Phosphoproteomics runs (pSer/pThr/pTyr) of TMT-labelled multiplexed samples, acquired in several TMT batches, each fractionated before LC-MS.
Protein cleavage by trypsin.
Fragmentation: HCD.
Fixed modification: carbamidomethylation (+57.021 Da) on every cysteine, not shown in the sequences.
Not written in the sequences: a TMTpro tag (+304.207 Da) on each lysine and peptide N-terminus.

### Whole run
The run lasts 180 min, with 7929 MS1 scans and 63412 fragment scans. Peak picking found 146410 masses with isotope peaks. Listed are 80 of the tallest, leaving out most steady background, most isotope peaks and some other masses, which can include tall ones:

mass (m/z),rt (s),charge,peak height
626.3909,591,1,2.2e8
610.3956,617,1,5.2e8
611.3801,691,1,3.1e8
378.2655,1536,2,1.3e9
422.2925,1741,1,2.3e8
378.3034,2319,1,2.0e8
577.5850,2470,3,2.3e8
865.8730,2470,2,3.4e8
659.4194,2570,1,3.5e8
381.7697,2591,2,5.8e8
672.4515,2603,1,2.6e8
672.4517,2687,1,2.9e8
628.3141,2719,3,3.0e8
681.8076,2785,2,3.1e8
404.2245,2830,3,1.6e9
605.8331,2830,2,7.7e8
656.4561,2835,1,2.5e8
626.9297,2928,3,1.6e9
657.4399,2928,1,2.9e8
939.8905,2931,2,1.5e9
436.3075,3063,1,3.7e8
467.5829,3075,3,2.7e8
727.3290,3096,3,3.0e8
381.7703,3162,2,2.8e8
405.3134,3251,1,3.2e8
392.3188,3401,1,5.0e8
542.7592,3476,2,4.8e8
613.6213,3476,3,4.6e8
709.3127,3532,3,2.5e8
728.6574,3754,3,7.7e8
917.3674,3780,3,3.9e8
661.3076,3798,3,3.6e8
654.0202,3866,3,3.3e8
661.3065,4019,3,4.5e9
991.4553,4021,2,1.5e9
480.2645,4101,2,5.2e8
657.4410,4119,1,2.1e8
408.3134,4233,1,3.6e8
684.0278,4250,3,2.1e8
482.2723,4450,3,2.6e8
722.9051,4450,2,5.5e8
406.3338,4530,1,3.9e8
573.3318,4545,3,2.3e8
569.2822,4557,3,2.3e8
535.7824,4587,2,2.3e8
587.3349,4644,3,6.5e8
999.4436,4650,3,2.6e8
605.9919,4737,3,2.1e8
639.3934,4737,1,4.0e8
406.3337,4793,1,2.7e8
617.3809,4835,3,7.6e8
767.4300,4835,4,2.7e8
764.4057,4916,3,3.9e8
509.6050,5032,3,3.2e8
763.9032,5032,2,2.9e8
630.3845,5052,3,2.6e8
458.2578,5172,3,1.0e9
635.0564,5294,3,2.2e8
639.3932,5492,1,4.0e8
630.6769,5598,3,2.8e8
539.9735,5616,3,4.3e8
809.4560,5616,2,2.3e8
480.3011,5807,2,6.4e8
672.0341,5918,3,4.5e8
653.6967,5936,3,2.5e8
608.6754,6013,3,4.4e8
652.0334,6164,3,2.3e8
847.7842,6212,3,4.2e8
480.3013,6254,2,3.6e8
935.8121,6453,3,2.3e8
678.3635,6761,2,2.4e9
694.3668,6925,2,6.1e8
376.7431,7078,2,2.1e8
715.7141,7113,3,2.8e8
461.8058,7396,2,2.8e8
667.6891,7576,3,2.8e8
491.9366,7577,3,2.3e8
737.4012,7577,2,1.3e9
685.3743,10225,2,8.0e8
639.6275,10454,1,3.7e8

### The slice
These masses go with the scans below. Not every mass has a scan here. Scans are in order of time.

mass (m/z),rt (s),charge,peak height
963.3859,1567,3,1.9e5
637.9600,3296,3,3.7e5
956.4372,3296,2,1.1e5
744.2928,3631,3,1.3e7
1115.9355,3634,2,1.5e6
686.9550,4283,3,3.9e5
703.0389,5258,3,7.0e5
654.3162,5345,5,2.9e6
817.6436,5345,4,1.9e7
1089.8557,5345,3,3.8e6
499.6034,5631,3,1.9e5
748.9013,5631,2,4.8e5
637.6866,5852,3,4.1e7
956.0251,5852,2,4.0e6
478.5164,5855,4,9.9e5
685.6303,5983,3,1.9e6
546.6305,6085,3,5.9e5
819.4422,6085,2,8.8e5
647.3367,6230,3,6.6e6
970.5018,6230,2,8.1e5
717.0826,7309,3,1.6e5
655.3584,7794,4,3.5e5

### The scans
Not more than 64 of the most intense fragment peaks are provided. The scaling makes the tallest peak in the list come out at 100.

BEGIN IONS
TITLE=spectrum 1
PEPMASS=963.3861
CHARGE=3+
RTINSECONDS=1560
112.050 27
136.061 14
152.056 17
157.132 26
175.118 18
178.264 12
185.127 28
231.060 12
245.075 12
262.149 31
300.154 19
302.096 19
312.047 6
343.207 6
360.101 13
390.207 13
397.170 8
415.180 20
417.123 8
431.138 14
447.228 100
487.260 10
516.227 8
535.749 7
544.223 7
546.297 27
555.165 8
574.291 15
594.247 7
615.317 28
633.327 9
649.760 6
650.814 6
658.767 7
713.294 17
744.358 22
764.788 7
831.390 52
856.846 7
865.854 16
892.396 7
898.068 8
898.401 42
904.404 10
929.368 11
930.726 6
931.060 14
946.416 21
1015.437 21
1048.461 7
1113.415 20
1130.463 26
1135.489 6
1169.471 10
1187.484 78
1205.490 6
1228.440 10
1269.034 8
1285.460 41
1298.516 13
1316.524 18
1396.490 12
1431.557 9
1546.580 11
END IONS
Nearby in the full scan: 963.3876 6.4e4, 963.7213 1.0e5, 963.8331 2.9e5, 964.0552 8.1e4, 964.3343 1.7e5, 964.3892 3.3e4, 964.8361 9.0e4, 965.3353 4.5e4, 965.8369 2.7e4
Proposed peptides: {"QRAS[+79.9663]QDT[+79.9663]EDEESGASGSDSGSPAR": 0.70, "anything else": 0.30}
Peaks accounted for: 175.118 (y1), 574.291 (y6), 931.060 (prec-H3PO4+++ iso1), 1228.440 (y23++), 487.260 (y5), 535.749 (b6++), 1048.461 (y12), 1135.489 (y13), 930.726 (prec-H3PO4+++), 343.207 (y3)

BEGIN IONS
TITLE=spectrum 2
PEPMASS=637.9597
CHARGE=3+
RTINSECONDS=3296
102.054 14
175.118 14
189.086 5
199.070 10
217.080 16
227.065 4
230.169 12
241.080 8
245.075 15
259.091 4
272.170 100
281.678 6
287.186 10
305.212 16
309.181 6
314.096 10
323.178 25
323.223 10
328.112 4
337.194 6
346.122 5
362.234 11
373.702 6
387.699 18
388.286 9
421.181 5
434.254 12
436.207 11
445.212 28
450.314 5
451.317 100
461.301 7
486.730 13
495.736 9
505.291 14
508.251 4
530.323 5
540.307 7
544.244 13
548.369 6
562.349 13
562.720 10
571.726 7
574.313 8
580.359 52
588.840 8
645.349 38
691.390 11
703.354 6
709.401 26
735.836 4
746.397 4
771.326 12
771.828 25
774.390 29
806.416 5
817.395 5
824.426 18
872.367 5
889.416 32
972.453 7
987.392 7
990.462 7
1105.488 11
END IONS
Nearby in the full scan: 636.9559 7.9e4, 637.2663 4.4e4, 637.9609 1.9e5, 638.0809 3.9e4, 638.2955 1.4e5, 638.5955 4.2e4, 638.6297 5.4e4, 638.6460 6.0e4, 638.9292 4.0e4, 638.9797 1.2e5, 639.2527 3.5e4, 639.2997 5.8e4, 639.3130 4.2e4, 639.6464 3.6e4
Proposed peptides: {"GVS[+79.9663]DEDTDEEK": 0.99}
Peaks accounted for: 451.317 (y1), 580.359 (y2), 645.349 (b4-H3PO4), 889.416 (b6-H3PO4), 774.390 (b5-H3PO4), 709.401 (y3), 824.426 (y4), 217.080 (int(DT)), 305.212 (cleaved tag), 245.075 (int(DE)), 102.054 (Imm-E), 562.349 (y2-H2O), 1105.488 (b8-H3PO4), 691.390 (y3-H2O), 362.234 (b1), 199.070 (int(DT-H2O)), 241.080 (int(EE-H2O)), 990.462 (b7-H3PO4), 461.301 (b2), 987.392 (b6), 281.678 (y2-H2O++), 872.367 (b5), 806.416 (y4-H2O), 346.122 (int(EDT)), 189.086 (int(DT-CO)), 530.323 (b3-H3PO4), 328.112 (int(EDT-H2O)), 259.091 (int(EE)), 227.065 (int(DE-H2O))

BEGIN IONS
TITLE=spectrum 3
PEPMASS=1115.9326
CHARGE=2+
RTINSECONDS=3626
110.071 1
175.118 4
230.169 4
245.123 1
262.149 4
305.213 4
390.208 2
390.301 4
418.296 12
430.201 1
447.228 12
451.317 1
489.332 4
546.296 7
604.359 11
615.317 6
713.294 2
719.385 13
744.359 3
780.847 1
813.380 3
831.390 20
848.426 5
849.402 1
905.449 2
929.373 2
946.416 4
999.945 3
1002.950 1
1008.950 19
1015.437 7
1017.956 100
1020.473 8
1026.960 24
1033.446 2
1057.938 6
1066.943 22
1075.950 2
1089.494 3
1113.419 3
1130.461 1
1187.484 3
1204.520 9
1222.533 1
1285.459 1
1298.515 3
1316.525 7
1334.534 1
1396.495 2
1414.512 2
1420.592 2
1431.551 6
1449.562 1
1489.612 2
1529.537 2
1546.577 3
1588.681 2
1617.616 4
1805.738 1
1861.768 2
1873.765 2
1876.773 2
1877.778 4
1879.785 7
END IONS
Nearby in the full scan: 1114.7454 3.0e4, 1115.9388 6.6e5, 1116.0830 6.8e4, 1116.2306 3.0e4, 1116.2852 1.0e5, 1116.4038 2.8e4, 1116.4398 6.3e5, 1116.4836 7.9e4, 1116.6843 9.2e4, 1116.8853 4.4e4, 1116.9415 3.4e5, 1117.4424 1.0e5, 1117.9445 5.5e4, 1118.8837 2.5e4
Proposed peptides: {"LADDEGDS[+79.9663]DSES[+79.9663]VGQSR": 0.99}
Peaks accounted for: 1066.943 (prec-H3PO4++), 831.390 (y8-H3PO4), 719.385 (b4), 447.228 (y4), 418.296 (b1), 604.359 (b3), 1204.520 (b9-H3PO4), 1020.473 (b7), 546.296 (y5), 615.317 (y6-H3PO4), 848.426 (b5), 946.416 (y9-H3PO4), 489.332 (b2), 390.301 (a1), 305.213 (cleaved tag), 175.118 (y1), 262.149 (y2), 1113.419 (y10-H3PO4), 1089.494 (b8-H3PO4), 744.359 (y7-H3PO4), 929.373 (y8), 1420.592 (b11-H3PO4), 1529.537 (y14-H3PO4), 1414.512 (y13-H3PO4), 713.294 (y6), 905.449 (b6), 390.208 (y3), 1285.459 (y12-H3PO4), 430.201 (y4-NH3), 245.123 (y2-NH3)

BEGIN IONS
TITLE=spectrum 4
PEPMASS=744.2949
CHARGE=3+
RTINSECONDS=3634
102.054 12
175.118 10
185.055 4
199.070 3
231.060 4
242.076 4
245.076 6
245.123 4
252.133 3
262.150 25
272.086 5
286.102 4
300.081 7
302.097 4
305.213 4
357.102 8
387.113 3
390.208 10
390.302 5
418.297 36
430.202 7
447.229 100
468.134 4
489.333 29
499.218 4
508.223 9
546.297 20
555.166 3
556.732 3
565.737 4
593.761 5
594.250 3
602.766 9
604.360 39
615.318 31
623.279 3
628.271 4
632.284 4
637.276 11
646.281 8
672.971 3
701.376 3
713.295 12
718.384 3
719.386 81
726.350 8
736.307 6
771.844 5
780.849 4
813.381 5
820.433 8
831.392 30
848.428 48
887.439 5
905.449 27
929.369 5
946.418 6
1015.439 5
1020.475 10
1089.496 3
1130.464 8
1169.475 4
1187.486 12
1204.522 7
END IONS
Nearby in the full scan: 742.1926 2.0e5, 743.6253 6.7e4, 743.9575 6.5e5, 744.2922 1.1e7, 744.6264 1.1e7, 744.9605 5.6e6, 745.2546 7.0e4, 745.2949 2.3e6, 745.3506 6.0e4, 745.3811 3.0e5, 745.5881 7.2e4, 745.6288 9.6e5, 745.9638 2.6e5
The same neutral mass as scan 3, in a different charge state and at about the same time. Recurring here: that scan's b7, y1, y2, y3, y4, y5, y6 and y8.
Proposed peptides: {"LADDEGDS[+79.9663]DSES[+79.9663]VGQSR": 0.99}
Peaks accounted for: 447.229 (y4), 719.386 (b4), 848.428 (b5), 604.360 (b3), 418.297 (b1), 615.318 (y6-H3PO4), 831.392 (y8-H3PO4), 489.333 (b2), 905.449 (b6), 262.150 (y2), 546.297 (y5), 713.295 (y6), 102.054 (Imm-E), 390.208 (y3), 175.118 (y1), 1020.475 (b7), 820.433 (a5), 1204.522 (b9-H3PO4), 430.202 (y4-NH3), 946.418 (y9-H3PO4), 245.076 (int(DE)), 390.302 (a1), 929.369 (y8), 887.439 (b6-H2O), 302.097 (int(ADD)), 305.213 (cleaved tag), 231.060 (int(DD)), 245.123 (y2-NH3), 1089.496 (b8-H3PO4), 701.376 (b4-H2O)

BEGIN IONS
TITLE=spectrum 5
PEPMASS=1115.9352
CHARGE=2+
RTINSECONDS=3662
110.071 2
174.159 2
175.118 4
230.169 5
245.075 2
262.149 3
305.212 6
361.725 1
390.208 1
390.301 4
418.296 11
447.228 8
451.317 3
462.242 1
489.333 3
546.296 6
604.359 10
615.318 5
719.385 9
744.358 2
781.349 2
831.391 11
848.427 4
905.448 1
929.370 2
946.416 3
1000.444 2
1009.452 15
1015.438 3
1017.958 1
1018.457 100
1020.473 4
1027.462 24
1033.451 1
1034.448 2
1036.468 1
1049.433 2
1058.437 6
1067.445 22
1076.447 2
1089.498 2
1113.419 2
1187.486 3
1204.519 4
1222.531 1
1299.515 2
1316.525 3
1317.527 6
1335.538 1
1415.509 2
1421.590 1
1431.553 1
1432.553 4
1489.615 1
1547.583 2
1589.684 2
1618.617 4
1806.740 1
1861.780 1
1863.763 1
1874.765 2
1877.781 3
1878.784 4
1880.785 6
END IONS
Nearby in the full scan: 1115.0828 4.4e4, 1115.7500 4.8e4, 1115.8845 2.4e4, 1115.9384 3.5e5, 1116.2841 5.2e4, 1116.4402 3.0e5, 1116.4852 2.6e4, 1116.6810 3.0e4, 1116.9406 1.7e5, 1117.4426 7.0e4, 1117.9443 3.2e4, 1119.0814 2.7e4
Same precursor as scan 3. The peaks in common include that scan's b6, b7, y1, y2, y3, y4, y5 and y8.
Proposed peptides: {"LADDEGDS[+79.9663]DSES[+79.9663]VGQSR": 0.95}
Peaks accounted for: 418.296 (b1), 831.391 (y8-H3PO4), 604.359 (b3), 719.385 (b4), 447.228 (y4), 305.212 (cleaved tag), 546.296 (y5), 615.318 (y6-H3PO4), 1204.519 (b9-H3PO4), 1020.473 (b7), 390.301 (a1), 175.118 (y1), 848.427 (b5), 262.149 (y2), 489.333 (b2), 946.416 (y9-H3PO4), 744.358 (y7-H3PO4), 929.370 (y8), 1113.419 (y10-H3PO4), 1089.498 (b8-H3PO4), 390.208 (y3), 905.448 (b6)

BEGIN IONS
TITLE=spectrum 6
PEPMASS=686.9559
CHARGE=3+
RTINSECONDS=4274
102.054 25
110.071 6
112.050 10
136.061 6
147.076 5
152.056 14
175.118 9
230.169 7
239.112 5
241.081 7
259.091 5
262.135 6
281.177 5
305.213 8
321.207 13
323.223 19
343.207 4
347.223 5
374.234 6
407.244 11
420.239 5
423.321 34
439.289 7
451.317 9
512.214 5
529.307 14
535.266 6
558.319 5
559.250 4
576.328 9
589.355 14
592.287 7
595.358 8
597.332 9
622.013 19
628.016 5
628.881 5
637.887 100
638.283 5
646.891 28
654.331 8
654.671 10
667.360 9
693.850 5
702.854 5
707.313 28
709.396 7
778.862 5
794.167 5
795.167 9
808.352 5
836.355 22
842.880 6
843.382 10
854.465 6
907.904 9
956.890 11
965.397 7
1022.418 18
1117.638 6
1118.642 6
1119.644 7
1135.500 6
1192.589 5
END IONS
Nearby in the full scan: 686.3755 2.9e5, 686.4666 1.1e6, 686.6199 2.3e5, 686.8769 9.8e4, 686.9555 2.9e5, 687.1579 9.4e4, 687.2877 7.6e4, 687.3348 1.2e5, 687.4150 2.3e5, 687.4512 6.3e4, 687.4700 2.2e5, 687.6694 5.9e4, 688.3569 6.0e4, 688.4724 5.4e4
Proposed peptides: {"DDGDEEGLLTHS[+79.9663]EEE": 0.50, "DDGDEEGLLT[+79.9663]HSEEE": 0.40}
The site of the modification is ambiguous.
Peaks accounted for (top candidate): 707.313 (b4), 102.054 (Imm-E), 836.355 (b5), 1022.418 (b7), 843.382 (b13-H3PO4++ iso1), 305.213 (cleaved tag), 592.287 (b3), 965.397 (b6), 535.266 (b2), 1135.500 (b8), 842.880 (b13-H3PO4++), 110.071 (Imm-H), 259.091 (y2-H2O), 420.239 (b1)

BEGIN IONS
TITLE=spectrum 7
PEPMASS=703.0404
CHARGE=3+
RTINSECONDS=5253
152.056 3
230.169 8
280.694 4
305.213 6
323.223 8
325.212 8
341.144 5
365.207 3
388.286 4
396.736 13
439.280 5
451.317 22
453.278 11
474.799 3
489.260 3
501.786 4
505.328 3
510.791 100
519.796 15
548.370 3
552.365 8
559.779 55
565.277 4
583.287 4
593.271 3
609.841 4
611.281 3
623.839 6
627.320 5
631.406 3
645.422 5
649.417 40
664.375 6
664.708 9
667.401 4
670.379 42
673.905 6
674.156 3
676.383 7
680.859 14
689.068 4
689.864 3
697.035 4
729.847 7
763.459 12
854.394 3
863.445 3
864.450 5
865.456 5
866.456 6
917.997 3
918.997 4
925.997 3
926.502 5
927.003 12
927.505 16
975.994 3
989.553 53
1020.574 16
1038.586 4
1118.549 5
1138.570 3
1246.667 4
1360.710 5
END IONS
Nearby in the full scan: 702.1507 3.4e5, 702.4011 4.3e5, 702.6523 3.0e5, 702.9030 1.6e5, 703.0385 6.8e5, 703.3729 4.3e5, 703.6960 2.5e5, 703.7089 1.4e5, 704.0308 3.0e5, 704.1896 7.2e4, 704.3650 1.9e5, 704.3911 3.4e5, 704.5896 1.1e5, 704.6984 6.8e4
Proposed peptides: {"VRYS[+79.9663]LDPENPTK": 0.99}
Peaks accounted for: 510.791 (b6-H3PO4++), 559.779 (b6++), 989.553 (y6), 670.379 (prec-H3PO4+++), 649.417 (y3), 451.317 (y1), 1020.574 (b6-H3PO4), 680.859 (b9-H3PO4++), 396.736 (b4-H3PO4++), 763.459 (y4), 453.278 (b5-H3PO4++), 552.365 (y2), 325.212 (y3++), 729.847 (b9++), 623.839 (b8-H3PO4++), 305.213 (cleaved tag), 1118.549 (b6), 1360.710 (b9-H3PO4), 341.144 (int(PEN)), 1246.667 (b8-H3PO4), 280.694 (b2++), 697.035 (prec-H2O+++), 631.406 (y3-H2O)

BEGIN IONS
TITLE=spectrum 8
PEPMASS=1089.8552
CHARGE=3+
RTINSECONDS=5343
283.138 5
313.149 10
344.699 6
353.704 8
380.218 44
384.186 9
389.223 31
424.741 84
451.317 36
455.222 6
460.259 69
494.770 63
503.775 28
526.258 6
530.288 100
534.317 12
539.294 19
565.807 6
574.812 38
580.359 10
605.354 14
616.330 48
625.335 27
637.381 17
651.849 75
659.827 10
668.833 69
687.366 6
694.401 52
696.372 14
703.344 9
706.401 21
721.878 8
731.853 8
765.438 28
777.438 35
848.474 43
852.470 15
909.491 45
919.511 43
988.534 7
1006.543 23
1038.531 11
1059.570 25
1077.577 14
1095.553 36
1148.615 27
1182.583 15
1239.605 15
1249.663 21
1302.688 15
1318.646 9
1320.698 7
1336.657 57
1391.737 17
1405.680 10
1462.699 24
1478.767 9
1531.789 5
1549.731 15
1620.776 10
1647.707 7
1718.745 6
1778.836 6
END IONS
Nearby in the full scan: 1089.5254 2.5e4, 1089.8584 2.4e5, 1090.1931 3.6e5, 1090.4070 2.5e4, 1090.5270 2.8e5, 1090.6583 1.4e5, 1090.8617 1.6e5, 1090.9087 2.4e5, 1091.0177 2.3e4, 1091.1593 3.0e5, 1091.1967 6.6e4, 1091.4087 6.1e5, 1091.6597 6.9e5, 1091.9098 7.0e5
Proposed peptides: {"SAAATAAASAATAASAASGS[+79.9663]PGSGEGSAGGEK": 0.98}
Peaks accounted for: 668.833 (y12++), 1336.657 (y12), 694.401 (y4), 909.491 (y7), 919.511 (b8), 848.474 (b7), 1095.553 (y9), 451.317 (y1), 777.438 (b6), 765.438 (y5), 1148.615 (b11), 1059.570 (b10-H2O), 1462.699 (y14-H3PO4), 1006.543 (b9), 706.401 (b5), 1249.663 (b12), 637.381 (y3), 1391.737 (b14), 1302.688 (b13-H2O), 1182.583 (y10), 852.470 (y6), 1239.605 (y11), 1549.731 (y15-H3PO4), 605.354 (b4), 1077.577 (b10), 534.317 (b3), 1038.531 (y8), 1620.776 (y16-H3PO4), 1405.680 (y13-H3PO4), 659.827 (y12-H2O++), 580.359 (y2), 1318.646 (y12-H2O), 1478.767 (b15), 703.344 (y13-H3PO4++), 731.853 (y14-H3PO4++), 1320.698 (b13), 988.534 (b9-H2O), 1647.707 (y15), 1718.745 (y16), 1778.836 (y18-H3PO4), 1531.789 (b16-H2O)

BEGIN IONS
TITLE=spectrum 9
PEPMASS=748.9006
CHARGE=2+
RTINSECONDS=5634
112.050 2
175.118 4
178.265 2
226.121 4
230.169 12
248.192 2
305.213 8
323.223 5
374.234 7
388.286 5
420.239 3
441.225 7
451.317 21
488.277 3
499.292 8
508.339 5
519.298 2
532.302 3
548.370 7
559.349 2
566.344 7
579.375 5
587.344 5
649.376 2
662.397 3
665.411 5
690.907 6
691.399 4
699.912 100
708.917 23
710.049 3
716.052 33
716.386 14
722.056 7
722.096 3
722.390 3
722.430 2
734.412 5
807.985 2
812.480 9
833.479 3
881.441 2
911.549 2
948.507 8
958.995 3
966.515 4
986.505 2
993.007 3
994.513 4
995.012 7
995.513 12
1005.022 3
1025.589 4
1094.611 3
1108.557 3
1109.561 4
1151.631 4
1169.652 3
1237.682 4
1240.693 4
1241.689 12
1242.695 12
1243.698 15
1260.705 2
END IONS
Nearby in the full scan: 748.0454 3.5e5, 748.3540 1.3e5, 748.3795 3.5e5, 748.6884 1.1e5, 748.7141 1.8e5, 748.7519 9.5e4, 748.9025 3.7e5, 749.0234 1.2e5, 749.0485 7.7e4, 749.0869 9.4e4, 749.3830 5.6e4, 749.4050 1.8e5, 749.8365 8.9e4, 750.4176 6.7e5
Proposed peptides: {"S[+79.9663]NVFVDK": 0.99}
Peaks accounted for: 699.912 (prec-H3PO4++), 451.317 (y1), 812.480 (y4), 305.213 (cleaved tag), 948.507 (b6-H3PO4), 566.344 (y2), 587.344 (b3-H3PO4), 734.412 (b4-H3PO4), 665.411 (y3), 1025.589 (y6), 833.479 (b5-H3PO4), 488.277 (b2-H3PO4), 911.549 (y5)

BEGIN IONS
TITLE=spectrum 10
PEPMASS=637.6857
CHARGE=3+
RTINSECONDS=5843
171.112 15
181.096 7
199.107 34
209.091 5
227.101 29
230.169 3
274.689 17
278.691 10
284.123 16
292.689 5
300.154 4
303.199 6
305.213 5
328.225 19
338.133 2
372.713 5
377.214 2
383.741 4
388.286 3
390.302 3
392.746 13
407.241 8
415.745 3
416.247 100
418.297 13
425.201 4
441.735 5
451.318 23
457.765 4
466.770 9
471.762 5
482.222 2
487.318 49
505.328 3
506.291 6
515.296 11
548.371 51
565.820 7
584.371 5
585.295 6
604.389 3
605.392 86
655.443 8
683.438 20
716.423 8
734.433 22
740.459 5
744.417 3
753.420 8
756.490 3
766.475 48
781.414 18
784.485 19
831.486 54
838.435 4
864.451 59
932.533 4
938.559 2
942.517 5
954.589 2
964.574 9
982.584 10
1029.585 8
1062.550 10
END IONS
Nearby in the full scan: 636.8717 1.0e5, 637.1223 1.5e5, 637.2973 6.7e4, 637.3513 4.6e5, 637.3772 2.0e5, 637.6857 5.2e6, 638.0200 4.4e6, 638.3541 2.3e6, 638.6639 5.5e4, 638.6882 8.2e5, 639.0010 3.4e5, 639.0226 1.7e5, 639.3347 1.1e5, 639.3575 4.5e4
Proposed peptides: {"LS[+79.9663]PVTPTPEGPK": 0.99}
Peaks accounted for: 416.247 (y5++), 605.392 (y3), 864.451 (b5-H2O), 831.486 (y5), 548.371 (y2), 487.318 (b2-H3PO4), 199.107 (int(TP)), 227.101 (int(PE)), 451.318 (y1), 734.433 (y4), 683.438 (b4-H3PO4), 784.485 (b5-H3PO4), 781.414 (b4), 274.689 (y2++), 284.123 (int(PEG)), 171.112 (int(TP-CO)), 418.297 (b1), 515.296 (y7++), 982.584 (b7-H3PO4), 1062.550 (b7-H2O), 466.770 (y6++), 716.423 (y4-H2O), 753.420 (a4), 407.241 (y5-H2O++), 1029.585 (y7), 565.820 (y8++), 181.096 (int(TP-H2O)), 303.199 (y3++), 506.291 (y7-H2O++), 585.295 (b2), 584.371 (b3-H3PO4), 209.091 (int(PE-H2O)), 305.213 (cleaved tag), 932.533 (y6), 300.154 (int(TPT)), 425.201 (int(PTPE)), 457.765 (y6-H2O++), 390.302 (a1), 482.222 (int(PTPEG))

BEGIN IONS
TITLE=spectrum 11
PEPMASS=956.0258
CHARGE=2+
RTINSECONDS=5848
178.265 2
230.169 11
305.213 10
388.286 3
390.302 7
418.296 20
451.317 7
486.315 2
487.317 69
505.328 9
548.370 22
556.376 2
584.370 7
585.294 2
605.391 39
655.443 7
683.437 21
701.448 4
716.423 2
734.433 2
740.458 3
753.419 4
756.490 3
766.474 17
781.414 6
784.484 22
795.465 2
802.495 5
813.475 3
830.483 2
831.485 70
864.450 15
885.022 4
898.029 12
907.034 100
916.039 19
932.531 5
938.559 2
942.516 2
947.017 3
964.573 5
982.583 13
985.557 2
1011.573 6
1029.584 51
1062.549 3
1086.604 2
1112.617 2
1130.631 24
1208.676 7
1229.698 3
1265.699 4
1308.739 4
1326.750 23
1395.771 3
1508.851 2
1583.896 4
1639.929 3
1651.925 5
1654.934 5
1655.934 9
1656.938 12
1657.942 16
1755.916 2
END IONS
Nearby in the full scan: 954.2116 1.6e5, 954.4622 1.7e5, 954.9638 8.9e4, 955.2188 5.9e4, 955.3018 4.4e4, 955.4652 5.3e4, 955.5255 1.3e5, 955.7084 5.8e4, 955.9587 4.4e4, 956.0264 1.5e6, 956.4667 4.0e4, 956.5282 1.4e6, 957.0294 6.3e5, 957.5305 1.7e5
Same neutral mass as scan 10, at another charge and at about the same time. Shared peaks include scan 10's b4, y1, y2, y3, y4, y5, y6 and y7.
Proposed peptides: {"LS[+79.9663]PVTPTPEGPK": 0.99}
Peaks accounted for: 907.034 (prec-H3PO4++), 831.485 (y5), 487.317 (b2-H3PO4), 1029.584 (y7), 605.391 (y3), 1130.631 (y8), 1326.750 (y10), 548.370 (y2), 784.484 (b5-H3PO4), 683.437 (b4-H3PO4), 418.296 (b1), 864.450 (b5-H2O), 982.583 (b7-H3PO4), 305.213 (cleaved tag), 584.370 (b3-H3PO4), 1208.676 (b9-H3PO4), 451.317 (y1), 390.302 (a1), 781.414 (b4), 1011.573 (y7-H2O), 932.531 (y6), 1265.699 (b10-H3PO4), 753.419 (a4), 1308.739 (y10-H2O), 1395.771 (y11-H3PO4), 813.475 (y5-H2O), 1062.549 (b7-H2O), 947.017 (prec-H2O++), 1229.698 (y9), 734.433 (y4), 1112.617 (y8-H2O), 716.423 (y4-H2O), 585.294 (b2)

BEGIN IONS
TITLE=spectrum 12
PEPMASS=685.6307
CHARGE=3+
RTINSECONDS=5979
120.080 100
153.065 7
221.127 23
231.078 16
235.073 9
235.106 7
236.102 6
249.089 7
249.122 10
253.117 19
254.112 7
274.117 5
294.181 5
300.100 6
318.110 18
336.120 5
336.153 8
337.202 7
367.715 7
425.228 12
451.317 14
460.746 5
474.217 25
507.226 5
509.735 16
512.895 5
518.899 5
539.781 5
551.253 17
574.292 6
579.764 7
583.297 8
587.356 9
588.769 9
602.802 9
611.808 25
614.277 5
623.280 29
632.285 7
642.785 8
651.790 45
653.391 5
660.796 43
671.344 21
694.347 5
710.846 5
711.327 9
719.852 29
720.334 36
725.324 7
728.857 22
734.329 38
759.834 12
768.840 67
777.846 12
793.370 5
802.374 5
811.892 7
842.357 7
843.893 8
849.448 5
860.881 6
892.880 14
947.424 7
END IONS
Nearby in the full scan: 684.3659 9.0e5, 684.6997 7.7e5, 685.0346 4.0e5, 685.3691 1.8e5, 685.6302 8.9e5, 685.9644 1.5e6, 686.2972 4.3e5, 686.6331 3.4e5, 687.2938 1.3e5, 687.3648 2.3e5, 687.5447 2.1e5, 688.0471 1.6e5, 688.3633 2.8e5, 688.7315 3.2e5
Proposed peptides: {"RGS[+79.9663]FDATGSGFSM[+15.9949]TFS": 0.99}
Peaks accounted for: 120.080 (Imm-F), 768.840 (b12-H2O++), 651.790 (b10-H2O++), 660.796 (b10++), 734.329 (b11++), 623.280 (b9-H2O++), 474.217 (b5++), 611.808 (b10-H3PO4++), 221.127 (int(TF-CO)), 728.857 (b12-H3PO4++), 253.117 (y2), 318.110 (int(SM[+15.9949]T-H2O)), 551.253 (b7-H2O++), 231.078 (int(M[+15.9949]T-H2O)), 509.735 (b6++), 892.880 (b14-H2O++), 777.846 (b12++), 425.228 (b5-H3PO4++), 249.122 (int(TF)), 587.356 (b3-H3PO4), 235.073 (int(SM[+15.9949])), 588.769 (b8++), 583.297 (b9-H3PO4++), 336.153 (y3-H2O), 579.764 (b8-H2O++), 947.424 (b5), 367.715 (b4-H3PO4++), 842.357 (b13-H2O++), 725.324 (b11-H2O++), 632.285 (b9++), 235.106 (y2-H2O), 249.089 (int(M[+15.9949]T)), 802.374 (b13-H3PO4++), 460.746 (b6-H3PO4++), 294.181 (b3-H3PO4++), 849.448 (b5-H3PO4), 336.120 (int(SM[+15.9949]T)), 539.781 (b8-H3PO4++)

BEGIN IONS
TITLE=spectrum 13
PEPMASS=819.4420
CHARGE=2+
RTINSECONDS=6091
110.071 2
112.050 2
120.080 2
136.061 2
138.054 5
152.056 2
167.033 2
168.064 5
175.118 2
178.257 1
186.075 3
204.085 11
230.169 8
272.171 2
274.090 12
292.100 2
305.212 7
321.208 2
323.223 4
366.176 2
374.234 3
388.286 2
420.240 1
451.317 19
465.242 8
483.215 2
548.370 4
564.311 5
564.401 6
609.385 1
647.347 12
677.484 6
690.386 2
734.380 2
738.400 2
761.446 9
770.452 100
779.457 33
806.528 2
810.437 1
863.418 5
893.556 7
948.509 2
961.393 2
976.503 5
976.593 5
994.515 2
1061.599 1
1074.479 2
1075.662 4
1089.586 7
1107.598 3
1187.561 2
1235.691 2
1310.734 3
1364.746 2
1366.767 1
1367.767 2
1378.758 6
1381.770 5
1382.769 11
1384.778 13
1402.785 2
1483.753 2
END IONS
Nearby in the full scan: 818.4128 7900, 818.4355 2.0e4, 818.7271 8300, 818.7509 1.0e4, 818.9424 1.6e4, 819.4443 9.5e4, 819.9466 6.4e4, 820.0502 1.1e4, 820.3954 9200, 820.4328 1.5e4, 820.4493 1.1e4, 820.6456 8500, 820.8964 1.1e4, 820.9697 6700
Proposed peptides: {"CVT[+79.9663]SELLK": 0.98}
Peaks accounted for: 770.452 (prec-H3PO4++), 451.317 (y1), 647.347 (b3-H3PO4), 465.242 (b1), 305.212 (cleaved tag), 893.556 (y5), 1089.586 (b7-H3PO4), 564.401 (y2), 677.484 (y3), 564.311 (b2), 976.503 (b6-H3PO4), 863.418 (b5-H3PO4), 976.593 (y6-H3PO4), 1075.662 (y7-H3PO4), 734.380 (b4-H3PO4), 806.528 (y4), 1074.479 (b6), 961.393 (b5), 1187.561 (b7), 810.437 (prec-H2O++)

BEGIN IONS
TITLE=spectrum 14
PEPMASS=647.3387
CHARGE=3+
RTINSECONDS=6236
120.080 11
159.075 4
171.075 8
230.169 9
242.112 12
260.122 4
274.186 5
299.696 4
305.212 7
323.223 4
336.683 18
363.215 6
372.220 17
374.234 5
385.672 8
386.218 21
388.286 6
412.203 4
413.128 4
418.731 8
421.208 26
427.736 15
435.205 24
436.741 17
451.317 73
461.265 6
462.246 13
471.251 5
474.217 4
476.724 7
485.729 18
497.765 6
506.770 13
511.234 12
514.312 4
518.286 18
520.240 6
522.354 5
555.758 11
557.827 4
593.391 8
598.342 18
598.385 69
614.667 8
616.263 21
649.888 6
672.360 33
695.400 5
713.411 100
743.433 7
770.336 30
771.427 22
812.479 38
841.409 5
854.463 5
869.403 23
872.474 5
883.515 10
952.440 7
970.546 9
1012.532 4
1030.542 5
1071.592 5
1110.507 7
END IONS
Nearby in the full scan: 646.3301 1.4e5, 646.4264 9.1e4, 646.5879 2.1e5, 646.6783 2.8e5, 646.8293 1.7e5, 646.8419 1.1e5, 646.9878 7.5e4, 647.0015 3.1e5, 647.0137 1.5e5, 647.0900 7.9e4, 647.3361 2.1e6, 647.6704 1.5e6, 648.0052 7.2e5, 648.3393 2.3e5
Proposed peptides: {"S[+79.9663]SGPGVTSAVDFK": 0.90, "SS[+79.9663]GPGVTSAVDFK": 0.10}
The site of the modification is ambiguous.
Peaks accounted for (top candidate): 713.411 (y3), 451.317 (y1), 598.385 (y2), 812.479 (y4), 672.360 (b5-H3PO4), 770.336 (b5), 869.403 (b6), 771.427 (b6-H3PO4), 616.263 (b3), 518.286 (b3-H3PO4), 242.112 (int(SGP)), 120.080 (Imm-F), 883.515 (y5), 970.546 (y6), 1110.507 (b9-H2O), 305.212 (cleaved tag), 952.440 (b7-H2O), 461.265 (b2-H3PO4), 695.400 (y3-H2O), 841.409 (a6), 872.474 (b7-H3PO4), 1071.592 (y7), 1030.542 (b9-H3PO4), 260.122 (int(TSA)), 159.075 (int(SA)), 299.696 (y2++)

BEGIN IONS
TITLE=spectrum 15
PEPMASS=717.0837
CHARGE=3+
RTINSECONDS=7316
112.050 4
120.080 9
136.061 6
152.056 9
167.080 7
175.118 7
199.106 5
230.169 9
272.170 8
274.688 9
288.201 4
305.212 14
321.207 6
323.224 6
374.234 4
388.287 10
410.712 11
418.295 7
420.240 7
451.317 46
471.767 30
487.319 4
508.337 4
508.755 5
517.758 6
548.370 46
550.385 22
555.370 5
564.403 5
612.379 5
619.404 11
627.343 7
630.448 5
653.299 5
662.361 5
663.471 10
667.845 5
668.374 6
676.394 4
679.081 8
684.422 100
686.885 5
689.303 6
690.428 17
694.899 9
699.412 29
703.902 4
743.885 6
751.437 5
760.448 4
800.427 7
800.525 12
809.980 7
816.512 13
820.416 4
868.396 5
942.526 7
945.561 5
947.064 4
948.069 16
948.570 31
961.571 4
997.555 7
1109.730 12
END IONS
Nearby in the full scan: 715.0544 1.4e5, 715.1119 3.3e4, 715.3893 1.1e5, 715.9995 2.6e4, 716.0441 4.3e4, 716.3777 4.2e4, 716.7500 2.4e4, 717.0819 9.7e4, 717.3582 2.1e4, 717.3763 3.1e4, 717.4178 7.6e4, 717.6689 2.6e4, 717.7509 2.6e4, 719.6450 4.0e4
Proposed peptides: {"DSRPLS[+79.9663]PVLHLVK": 0.70, "DS[+79.9663]RPLSPVLHLVK": 0.25}
The site of the modification is ambiguous.
Peaks accounted for (top candidate): 684.422 (prec-H3PO4+++), 451.317 (y1), 471.767 (b6-H3PO4++), 550.385 (y2), 305.212 (cleaved tag), 816.512 (y12-H3PO4++), 800.525 (y4), 1109.730 (y7), 663.471 (y3), 694.899 (b10-H3PO4++), 942.526 (b6-H3PO4), 800.427 (b11++), 420.240 (b1), 743.885 (b10++), 751.437 (b11-H3PO4++), 555.370 (y7++)

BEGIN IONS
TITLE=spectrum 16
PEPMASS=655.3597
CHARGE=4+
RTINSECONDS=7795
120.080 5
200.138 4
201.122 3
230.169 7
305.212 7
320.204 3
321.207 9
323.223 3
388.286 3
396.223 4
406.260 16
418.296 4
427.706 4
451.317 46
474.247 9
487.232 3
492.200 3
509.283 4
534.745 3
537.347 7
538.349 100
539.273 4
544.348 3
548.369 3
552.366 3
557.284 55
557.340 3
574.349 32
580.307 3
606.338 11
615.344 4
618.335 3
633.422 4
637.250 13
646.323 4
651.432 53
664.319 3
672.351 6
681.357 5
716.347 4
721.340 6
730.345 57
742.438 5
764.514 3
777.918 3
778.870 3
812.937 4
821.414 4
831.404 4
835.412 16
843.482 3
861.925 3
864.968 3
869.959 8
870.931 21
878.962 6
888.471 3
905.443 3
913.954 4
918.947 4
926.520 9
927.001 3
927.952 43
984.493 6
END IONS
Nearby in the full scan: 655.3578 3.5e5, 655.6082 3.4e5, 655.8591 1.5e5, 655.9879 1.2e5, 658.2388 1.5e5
Proposed peptides: {"TPAPATT[+79.9663]PSHNPLANILSK": 0.80, "TPAPATTPS[+79.9663]HNPLANILSK": 0.15}
The site of the modification is ambiguous.
Peaks accounted for (top candidate): 538.349 (y2), 730.345 (b11++), 651.432 (y3), 451.317 (y1), 927.952 (b15++), 574.349 (b3), 870.931 (b14++), 835.412 (b13++), 406.260 (b1), 926.520 (b7-H3PO4), 305.212 (cleaved tag), 984.493 (b16++), 721.340 (b11-H2O++), 878.962 (b15-H3PO4++), 742.438 (b5), 681.357 (b11-H3PO4++), 396.223 (int(NPLA)), 633.422 (y3-H2O), 918.947 (b15-H2O++), 646.323 (int(PSHNPL)), 664.319 (b10-H2O++), 843.482 (b6), 201.122 (int(LS)), 888.471 (y13++), 764.514 (y4), 861.925 (b14-H2O++), 778.870 (b12++)

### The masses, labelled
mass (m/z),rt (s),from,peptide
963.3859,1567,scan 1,QRAS[+79.9663]QDT[+79.9663]EDEESGASGSDSGSPAR (uncertain)
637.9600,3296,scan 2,GVS[+79.9663]DEDTDEEK
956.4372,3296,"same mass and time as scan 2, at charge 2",GVS[+79.9663]DEDTDEEK
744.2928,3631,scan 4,LADDEGDS[+79.9663]DSES[+79.9663]VGQSR
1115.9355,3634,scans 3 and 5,LADDEGDS[+79.9663]DSES[+79.9663]VGQSR
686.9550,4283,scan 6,DDGDEEGLLTHS[+79.9663]EEE (site uncertain)
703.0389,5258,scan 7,VRYS[+79.9663]LDPENPTK
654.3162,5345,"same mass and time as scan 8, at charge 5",SAAATAAASAATAASAASGS[+79.9663]PGSGEGSAGGEK
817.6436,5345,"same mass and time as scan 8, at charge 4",SAAATAAASAATAASAASGS[+79.9663]PGSGEGSAGGEK
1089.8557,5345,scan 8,SAAATAAASAATAASAASGS[+79.9663]PGSGEGSAGGEK
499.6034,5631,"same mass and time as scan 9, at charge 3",S[+79.9663]NVFVDK
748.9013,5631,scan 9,S[+79.9663]NVFVDK
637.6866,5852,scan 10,LS[+79.9663]PVTPTPEGPK
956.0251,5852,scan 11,LS[+79.9663]PVTPTPEGPK
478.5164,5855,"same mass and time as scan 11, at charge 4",LS[+79.9663]PVTPTPEGPK
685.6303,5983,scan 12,RGS[+79.9663]FDATGSGFSM[+15.9949]TFS
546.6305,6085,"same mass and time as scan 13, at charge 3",CVT[+79.9663]SELLK
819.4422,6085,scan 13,CVT[+79.9663]SELLK
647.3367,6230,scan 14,S[+79.9663]SGPGVTSAVDFK (site uncertain)
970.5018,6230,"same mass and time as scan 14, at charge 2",S[+79.9663]SGPGVTSAVDFK (site uncertain)
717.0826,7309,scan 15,DSRPLS[+79.9663]PVLHLVK (site uncertain)
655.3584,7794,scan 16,TPAPATT[+79.9663]PSHNPLANILSK (site uncertain)